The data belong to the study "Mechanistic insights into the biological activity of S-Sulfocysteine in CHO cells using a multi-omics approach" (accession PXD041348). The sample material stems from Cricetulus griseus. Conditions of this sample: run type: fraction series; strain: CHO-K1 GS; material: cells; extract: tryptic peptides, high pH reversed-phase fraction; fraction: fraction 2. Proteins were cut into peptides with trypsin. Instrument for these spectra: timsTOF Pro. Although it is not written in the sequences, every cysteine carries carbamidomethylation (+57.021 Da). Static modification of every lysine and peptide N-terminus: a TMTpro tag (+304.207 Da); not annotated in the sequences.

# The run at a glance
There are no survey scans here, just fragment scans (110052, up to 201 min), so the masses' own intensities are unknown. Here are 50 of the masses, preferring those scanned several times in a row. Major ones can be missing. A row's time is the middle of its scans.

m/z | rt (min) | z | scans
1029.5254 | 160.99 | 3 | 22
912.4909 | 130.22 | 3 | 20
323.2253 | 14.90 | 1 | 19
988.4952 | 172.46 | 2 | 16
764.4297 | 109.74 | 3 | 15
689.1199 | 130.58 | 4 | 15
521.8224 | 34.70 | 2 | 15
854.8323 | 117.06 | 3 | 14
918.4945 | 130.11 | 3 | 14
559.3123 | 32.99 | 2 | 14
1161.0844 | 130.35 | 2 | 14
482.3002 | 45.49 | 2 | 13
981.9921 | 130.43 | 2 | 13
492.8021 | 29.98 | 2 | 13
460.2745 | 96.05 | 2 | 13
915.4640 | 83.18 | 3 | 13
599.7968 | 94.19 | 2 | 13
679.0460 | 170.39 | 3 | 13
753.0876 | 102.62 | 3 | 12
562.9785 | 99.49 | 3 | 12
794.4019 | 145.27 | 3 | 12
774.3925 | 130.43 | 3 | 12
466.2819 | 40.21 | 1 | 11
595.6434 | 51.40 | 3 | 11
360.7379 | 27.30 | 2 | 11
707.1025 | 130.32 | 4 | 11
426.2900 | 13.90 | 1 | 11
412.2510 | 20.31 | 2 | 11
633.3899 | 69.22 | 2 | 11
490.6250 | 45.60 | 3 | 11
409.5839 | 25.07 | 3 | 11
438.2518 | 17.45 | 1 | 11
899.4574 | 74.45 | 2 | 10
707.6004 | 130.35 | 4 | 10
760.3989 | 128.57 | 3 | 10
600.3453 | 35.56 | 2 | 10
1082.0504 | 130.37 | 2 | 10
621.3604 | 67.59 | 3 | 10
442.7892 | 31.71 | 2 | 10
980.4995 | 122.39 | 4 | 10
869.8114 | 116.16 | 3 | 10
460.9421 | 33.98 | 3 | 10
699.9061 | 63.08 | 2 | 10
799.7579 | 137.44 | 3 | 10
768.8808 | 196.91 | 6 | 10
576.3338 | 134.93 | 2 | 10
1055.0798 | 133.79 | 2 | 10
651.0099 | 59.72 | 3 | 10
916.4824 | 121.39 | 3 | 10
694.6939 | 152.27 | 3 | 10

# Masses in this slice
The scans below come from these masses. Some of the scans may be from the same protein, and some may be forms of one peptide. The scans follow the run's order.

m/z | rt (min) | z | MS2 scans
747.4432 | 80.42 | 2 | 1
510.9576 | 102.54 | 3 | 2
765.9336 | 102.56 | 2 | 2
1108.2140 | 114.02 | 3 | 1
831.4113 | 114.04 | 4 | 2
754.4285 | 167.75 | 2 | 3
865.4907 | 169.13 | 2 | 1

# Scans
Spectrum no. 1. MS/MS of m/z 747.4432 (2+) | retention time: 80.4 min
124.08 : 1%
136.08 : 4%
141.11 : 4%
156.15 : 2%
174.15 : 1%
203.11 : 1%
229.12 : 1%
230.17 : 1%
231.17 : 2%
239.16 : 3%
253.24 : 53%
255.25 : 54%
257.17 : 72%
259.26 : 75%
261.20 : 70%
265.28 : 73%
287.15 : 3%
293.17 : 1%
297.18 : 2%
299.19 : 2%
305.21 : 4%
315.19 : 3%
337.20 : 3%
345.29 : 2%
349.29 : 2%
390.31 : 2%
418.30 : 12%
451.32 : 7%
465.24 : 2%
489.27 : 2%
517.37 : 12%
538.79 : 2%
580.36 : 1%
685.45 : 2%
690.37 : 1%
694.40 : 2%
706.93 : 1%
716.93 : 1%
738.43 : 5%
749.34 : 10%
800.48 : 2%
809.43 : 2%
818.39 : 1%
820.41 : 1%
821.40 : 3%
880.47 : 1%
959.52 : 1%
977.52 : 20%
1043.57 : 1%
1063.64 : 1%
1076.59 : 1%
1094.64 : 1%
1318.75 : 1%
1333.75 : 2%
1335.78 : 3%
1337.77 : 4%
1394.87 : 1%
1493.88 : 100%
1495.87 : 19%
Assigned peaks:
- 451.32: y1 +K
- 580.36: y2 +E
- 694.40: y3 +N
- 809.43: y4 +D
- 880.47: y5 +A
- 977.52: y6 +P
- 489.27: y6 2+
- 1076.59: y7 +V
- 538.79: y7 2+
- 418.30: b1 +L
- 517.37: b2 +V
- 685.45: b4 +PA
- 800.48: b5 +D
- 1043.57: b7 +NE
- 959.52: y6-H2O
- 390.31: a1
- 738.43: parent-H2O 2+
- 1493.88: parent
- 305.21: intact tag
Top hit: LVPADNEK - 90%
From: Acetyltransferase component of pyruvate dehydrogenase complex (Dlat, G3H2H5)

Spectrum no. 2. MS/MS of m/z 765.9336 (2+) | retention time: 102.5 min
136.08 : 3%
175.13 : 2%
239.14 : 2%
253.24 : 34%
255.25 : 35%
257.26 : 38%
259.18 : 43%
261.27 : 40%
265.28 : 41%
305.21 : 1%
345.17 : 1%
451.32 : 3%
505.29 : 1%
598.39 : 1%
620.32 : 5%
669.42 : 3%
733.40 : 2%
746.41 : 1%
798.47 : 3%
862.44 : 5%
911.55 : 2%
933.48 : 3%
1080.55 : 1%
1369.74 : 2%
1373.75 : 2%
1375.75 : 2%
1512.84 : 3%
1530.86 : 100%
Assigned peaks:
- 451.32: y1 +K
- 598.39: y2 +F
- 669.42: y3 +A
- 798.47: y4 +E
- 911.55: y5 +I
- 505.29: b2 +AE
- 620.32: b3 +D
- 733.40: b4 +I
- 862.44: b5 +E
- 933.48: b6 +A
- 1080.55: b7 +F
- 1530.86: parent
- 305.21: intact tag
Top hit: AEDIEAFK - 90%
From: Acetyltransferase component of pyruvate dehydrogenase complex (Dlat, G3H2H5)

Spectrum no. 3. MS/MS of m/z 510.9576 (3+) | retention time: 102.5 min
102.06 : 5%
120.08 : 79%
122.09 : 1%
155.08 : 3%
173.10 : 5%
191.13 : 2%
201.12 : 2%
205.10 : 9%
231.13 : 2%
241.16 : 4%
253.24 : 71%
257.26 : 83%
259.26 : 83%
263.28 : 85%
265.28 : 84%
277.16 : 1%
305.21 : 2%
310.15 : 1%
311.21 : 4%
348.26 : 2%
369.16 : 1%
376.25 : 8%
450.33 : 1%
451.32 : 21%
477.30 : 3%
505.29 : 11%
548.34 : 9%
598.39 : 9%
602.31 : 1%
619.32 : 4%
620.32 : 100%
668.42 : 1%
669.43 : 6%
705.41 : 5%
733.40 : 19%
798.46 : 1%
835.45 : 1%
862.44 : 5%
The same neutral mass as scan 2, at another charge and at about the same time. Recurring here: that scan's b2, b3, b4, b5, y1, y2, y3 and y4.
Assigned peaks:
- 451.32: y1 +K
- 598.39: y2 +F
- 669.43: y3 +A
- 798.46: y4 +E
- 376.25: b1 +A
- 505.29: b2 +E
- 620.32: b3 +D
- 733.40: b4 +I
- 862.44: b5 +E
- 602.31: b3-H2O
- 348.26: a1
- 477.30: a2
- 705.41: a4
- 102.06: Imm-E
- 120.08: Imm-F
- 305.21: intact tag
Top hit: AEDIEAFK - 99%
From: Acetyltransferase component of pyruvate dehydrogenase complex (Dlat, G3H2H5)

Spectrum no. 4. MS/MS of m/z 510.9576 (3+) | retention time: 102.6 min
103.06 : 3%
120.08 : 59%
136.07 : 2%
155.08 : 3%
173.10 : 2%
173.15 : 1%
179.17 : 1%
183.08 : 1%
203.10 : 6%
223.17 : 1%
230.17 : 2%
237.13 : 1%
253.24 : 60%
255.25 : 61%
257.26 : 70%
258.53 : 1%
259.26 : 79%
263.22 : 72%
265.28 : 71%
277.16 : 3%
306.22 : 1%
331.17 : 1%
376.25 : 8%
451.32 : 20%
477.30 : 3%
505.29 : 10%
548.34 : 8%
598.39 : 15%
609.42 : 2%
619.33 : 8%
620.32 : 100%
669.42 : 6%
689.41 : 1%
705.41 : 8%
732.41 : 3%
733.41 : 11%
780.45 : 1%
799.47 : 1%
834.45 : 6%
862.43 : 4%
The same precursor as scan 3 and at about the same time. The peaks in common include that scan's b1, b2, b3, b4, y1, y2 and y3.
Assigned peaks:
- 451.32: y1 +K
- 598.39: y2 +F
- 669.42: y3 +A
- 376.25: b1 +A
- 505.29: b2 +E
- 620.32: b3 +D
- 733.41: b4 +I
- 780.45: y4-H2O
- 477.30: a2
- 705.41: a4
- 120.08: Imm-F
Top hit: AEDIEAFK - 99%
From: Acetyltransferase component of pyruvate dehydrogenase complex (Dlat, G3H2H5)

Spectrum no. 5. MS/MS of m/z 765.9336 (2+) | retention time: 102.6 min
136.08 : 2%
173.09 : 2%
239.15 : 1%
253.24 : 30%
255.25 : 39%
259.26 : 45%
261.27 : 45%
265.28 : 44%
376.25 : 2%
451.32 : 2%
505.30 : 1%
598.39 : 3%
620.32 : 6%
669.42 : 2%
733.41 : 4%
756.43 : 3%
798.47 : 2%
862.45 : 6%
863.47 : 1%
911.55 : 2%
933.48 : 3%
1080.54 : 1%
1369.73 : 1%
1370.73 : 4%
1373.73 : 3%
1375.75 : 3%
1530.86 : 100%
Same precursor as scan 2 and at about the same time. Shared peaks include that scan's b5, b6, b7, y1, y2, y3, y4 and y5.
Assigned peaks:
- 451.32: y1 +K
- 598.39: y2 +F
- 669.42: y3 +A
- 798.47: y4 +E
- 911.55: y5 +I
- 376.25: b1 +A
- 505.30: b2 +E
- 620.32: b3 +D
- 733.41: b4 +I
- 862.45: b5 +E
- 933.48: b6 +A
- 1080.54: b7 +F
- 1530.86: parent
Top hit: AEDIEAFK - 90%
From: Acetyltransferase component of pyruvate dehydrogenase complex (Dlat, G3H2H5)

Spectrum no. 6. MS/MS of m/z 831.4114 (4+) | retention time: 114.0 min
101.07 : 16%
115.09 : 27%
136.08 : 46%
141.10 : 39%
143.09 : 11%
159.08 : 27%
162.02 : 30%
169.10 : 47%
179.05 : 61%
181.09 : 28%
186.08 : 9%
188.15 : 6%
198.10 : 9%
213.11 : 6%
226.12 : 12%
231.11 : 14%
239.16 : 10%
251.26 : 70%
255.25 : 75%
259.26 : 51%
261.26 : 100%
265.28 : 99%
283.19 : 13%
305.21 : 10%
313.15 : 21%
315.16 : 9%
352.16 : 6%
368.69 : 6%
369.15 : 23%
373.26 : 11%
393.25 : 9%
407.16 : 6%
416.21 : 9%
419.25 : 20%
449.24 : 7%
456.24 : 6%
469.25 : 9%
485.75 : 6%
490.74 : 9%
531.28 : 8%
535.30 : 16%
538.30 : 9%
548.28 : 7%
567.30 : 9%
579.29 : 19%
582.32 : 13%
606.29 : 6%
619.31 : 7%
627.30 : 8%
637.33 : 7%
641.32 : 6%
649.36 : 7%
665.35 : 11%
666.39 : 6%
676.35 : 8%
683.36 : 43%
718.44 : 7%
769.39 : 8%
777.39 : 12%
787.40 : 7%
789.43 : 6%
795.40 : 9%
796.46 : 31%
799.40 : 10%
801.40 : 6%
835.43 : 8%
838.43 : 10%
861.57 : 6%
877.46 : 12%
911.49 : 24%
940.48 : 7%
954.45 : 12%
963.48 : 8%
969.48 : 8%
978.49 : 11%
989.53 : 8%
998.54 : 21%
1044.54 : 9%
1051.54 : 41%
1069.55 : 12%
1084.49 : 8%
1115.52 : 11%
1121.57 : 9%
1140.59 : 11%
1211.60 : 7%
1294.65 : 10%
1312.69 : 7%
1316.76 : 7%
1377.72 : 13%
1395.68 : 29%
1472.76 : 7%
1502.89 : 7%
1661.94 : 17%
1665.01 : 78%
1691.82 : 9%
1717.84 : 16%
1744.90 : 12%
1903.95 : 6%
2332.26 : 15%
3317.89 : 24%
Assigned peaks:
- 179.05: y1 +C
- 1115.52: y13
- 419.25: b1 +N
- 582.32: b2 +Y
- 683.36: b3 +T
- 796.46: b4 +L
- 911.49: b5 +D
- 1069.55: b7 +SA
- 1140.59: b8 +A
- 1211.60: b9 +A
- 1312.69: b10 +T
- 665.35: b3-H2O
- 1051.54: b7-H2O
- 1294.65: b10-H2O
- 1395.68: b11-H2O
- 1691.82: b14-H2O
- 101.07: Imm-Q
- 136.08: Imm-Y
Top hit: NYTLDSAAATTPQAAASAPTPAPAASAASAAAC - 90%
From: Acetyltransferase component of pyruvate dehydrogenase complex (Dlat, G3H2H5)

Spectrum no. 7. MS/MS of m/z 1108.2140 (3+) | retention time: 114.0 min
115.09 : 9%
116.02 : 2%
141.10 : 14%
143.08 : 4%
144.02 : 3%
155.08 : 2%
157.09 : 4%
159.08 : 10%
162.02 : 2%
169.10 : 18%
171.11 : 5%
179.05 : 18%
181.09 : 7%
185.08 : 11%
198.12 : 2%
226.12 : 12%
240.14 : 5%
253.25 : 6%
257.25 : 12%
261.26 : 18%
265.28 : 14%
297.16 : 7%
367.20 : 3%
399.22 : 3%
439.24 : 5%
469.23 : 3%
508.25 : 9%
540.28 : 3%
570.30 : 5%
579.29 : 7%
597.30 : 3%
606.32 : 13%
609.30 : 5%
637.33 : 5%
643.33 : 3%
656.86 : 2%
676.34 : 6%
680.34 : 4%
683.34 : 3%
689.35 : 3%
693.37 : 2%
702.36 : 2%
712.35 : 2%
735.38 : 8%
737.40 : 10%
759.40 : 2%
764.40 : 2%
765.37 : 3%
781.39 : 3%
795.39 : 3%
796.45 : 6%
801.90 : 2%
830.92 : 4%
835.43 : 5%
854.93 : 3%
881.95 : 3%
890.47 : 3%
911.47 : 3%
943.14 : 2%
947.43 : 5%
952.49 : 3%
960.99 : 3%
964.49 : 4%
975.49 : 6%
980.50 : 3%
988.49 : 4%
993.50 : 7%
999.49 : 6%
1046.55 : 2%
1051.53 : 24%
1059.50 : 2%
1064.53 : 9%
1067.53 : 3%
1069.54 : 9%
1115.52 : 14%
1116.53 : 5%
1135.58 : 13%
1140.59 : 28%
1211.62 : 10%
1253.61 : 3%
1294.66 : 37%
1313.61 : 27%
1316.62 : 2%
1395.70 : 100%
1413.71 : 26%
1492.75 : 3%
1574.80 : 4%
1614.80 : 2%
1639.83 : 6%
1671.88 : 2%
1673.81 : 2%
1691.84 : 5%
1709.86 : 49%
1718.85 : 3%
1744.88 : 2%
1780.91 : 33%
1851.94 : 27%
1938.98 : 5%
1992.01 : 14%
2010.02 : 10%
The same neutral mass as scan 6, at another charge and at about the same time. Shared peaks include scan 6's b4, b5, b7, b8, b9, y1 and y13.
Assigned peaks:
- 179.05: y1 +C
- 947.43: y11
- 1115.52: y13 +PA
- 1313.61: y15 +PT
- 796.45: b4
- 911.47: b5 +D
- 1069.54: b7 +SA
- 1140.59: b8 +A
- 1211.62: b9 +A
- 1413.71: b11 +TT
- 1709.86: b14 +PQA
- 1780.91: b15 +A
- 1851.94: b16 +A
- 1938.98: b17 +S
- 2010.02: b18 +A
- 980.50: b6-H2O
- 1051.53: b7-H2O
- 1294.66: b10-H2O
- 1395.70: b11-H2O
- 1492.75: b12-H2O
- 1691.84: b14-H2O
- 1992.01: b18-H2O
- 115.09: int AA-CO
- 141.10: int AP-CO
- 143.08: int AA
- 159.08: int SA
- 169.10: int AP
- 198.12: int PQ-CO
- 226.12: int PQ
- 240.14: int APA
- 297.16: int PQA
- 367.20: int APTP
Top hit: NYTLDSAAATTPQAAASAPTPAPAASAASAAAC - 90%
From: Acetyltransferase component of pyruvate dehydrogenase complex (Dlat, G3H2H5)

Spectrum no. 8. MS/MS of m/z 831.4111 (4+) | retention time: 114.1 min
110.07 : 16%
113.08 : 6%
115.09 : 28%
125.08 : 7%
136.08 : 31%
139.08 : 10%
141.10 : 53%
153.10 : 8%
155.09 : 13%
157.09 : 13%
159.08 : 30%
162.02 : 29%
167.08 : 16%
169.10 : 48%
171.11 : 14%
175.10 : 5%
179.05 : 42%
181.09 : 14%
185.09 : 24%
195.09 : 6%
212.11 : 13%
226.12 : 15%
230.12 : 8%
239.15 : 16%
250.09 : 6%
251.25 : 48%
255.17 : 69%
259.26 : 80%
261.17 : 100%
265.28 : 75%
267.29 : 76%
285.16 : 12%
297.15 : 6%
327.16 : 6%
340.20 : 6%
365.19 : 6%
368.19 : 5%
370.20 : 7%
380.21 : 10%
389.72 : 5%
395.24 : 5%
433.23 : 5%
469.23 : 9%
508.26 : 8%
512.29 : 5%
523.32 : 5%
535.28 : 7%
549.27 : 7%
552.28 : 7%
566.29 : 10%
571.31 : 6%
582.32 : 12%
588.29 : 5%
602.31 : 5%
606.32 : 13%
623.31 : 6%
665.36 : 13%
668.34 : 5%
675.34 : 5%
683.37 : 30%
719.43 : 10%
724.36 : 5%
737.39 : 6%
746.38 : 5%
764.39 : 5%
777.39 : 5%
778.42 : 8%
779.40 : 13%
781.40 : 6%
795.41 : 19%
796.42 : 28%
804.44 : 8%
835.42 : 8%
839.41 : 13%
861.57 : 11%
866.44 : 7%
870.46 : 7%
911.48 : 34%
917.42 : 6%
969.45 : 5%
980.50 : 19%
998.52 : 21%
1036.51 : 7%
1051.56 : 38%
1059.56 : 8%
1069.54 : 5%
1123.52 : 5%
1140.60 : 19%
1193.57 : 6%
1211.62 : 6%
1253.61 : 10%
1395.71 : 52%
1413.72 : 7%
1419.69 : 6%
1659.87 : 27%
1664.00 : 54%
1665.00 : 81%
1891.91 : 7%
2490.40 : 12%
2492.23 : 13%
The same precursor as scan 6 and at about the same time. The peaks in common include that scan's b2, b3, b5, b7, b8, b9 and y1.
Assigned peaks:
- 179.05: y1 +C
- 582.32: b2 +NY
- 683.37: b3 +T
- 911.48: b5 +LD
- 998.52: b6 +S
- 1069.54: b7 +A
- 1140.60: b8 +A
- 1211.62: b9 +A
- 1413.72: b11 +TT
- 1891.91: y22-H2O
- 665.36: b3-H2O
- 980.50: b6-H2O
- 1395.71: b11-H2O
- 136.08: Imm-Y
Top hit: NYTLDSAAATTPQAAASAPTPAPAASAASAAAC - 90%
From: Acetyltransferase component of pyruvate dehydrogenase complex (Dlat, G3H2H5)

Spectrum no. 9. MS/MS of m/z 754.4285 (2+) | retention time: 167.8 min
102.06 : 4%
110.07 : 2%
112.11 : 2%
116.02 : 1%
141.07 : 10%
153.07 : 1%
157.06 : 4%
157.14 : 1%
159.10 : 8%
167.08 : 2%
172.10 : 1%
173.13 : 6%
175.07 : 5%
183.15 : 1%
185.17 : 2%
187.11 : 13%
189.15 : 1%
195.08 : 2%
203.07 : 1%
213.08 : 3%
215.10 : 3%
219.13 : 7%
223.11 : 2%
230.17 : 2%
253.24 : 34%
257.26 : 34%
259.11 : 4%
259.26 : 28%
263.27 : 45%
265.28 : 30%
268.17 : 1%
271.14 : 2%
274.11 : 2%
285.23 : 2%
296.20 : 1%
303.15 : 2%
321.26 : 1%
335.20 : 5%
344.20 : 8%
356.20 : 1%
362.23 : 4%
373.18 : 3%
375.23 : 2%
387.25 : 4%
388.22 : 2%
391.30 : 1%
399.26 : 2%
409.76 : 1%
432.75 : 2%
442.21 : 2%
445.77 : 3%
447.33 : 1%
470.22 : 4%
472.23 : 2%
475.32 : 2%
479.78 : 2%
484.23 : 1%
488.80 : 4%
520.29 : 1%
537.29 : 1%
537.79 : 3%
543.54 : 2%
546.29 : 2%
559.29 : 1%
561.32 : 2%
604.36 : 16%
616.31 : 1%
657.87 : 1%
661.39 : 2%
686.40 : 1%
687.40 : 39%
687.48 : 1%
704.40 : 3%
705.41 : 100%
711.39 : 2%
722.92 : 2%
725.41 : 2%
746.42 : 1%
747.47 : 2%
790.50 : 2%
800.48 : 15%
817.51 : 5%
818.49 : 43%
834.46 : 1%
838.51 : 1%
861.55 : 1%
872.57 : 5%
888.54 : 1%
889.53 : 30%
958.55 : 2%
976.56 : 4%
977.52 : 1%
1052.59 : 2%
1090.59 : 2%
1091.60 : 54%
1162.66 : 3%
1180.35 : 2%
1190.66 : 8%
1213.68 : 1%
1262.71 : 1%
Assigned peaks:
- 219.13: y2 +SL
- 362.23: b1 +G
- 475.32: b2 +L
- 604.36: b3 +E
- 705.41: b4 +T
- 818.49: b5 +I
- 889.53: b6 +A
- 976.56: b7 +S
- 1091.60: b8 +D
- 1190.66: b9 +V
- 399.26: y4-H2O
- 687.40: b4-H2O
- 800.48: b5-H2O
- 958.55: b7-H2O
- 447.33: a2
- 790.50: a5
- 1162.66: a9
- 175.07: int SD-CO
- 203.07: int SD
- 215.10: int DV
Top hit: GLETIASDVVSL - 99%
From: Acetyltransferase component of pyruvate dehydrogenase complex (Dlat, G3H2H5)

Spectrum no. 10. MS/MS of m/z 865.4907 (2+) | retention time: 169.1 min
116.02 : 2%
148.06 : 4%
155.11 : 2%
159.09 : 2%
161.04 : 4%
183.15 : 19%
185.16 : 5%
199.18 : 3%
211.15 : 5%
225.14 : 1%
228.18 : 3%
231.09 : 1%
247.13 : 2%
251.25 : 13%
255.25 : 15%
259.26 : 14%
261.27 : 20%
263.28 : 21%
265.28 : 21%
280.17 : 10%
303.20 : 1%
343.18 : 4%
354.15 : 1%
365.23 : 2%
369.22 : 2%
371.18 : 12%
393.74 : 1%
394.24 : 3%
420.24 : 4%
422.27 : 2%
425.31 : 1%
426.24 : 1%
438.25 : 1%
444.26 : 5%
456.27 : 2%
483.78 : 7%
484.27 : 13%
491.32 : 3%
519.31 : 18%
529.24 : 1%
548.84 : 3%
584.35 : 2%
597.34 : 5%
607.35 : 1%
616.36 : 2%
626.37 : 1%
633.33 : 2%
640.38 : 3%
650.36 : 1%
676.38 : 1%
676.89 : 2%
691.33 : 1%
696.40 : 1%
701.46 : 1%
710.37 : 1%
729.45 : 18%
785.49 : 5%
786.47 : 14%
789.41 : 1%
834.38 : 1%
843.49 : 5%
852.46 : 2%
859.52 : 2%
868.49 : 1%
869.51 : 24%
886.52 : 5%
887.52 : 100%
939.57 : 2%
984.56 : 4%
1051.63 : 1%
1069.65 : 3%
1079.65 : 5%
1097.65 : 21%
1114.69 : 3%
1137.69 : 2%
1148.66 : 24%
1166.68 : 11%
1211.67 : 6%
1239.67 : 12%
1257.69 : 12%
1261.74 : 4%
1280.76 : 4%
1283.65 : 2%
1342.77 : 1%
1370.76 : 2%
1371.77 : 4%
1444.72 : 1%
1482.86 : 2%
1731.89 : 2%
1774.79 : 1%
Assigned peaks:
- 148.06: y1 +E
- 247.13: y2 +V
- 633.33: y5 +CII
- 1211.67: y11
- 420.24: b1 +D
- 519.31: b2 +V
- 616.36: b3 +P
- 729.45: b4 +L
- 786.47: b5 +G
- 887.52: b6 +T
- 984.56: b7 +P
- 1097.65: b8 +L
- 1257.69: b9 +C
- 1370.76: b10 +I
- 869.51: b6-H2O
- 1079.65: b8-H2O
- 1239.67: b9-H2O
- 491.32: a2
- 701.46: a4
- 859.52: a6
- 1069.65: a8
- 1342.77: a10
- 183.15: int PL-CO
- 211.15: int PL
- 371.18: int PLC
- 597.34: int PLCII
Top hit: DVPLGTPLCIIVE - 99%
From: Acetyltransferase component of pyruvate dehydrogenase complex (Dlat, G3H2H5)

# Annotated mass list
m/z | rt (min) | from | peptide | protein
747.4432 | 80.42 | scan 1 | LVPADNEK | Dlat
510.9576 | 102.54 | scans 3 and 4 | AEDIEAFK | Dlat
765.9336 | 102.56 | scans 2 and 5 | AEDIEAFK | Dlat
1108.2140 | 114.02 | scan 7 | NYTLDSAAATTPQAAASAPTPAPAASAASAAAC | Dlat
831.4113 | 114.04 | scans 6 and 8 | NYTLDSAAATTPQAAASAPTPAPAASAASAAAC | Dlat
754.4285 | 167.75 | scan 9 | GLETIASDVVSL | Dlat
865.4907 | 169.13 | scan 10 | DVPLGTPLCIIVE | Dlat

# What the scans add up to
- Scans 1, 2, 3, 4, 5, 6, 7, 8, 9 and 10: 5 peptides of Acetyltransferase component of pyruvate dehydrogenase complex (Dlat, G3H2H5). These scans cover residues 169-209, 285-297, 532-543 and 596-603 of its 646 residues.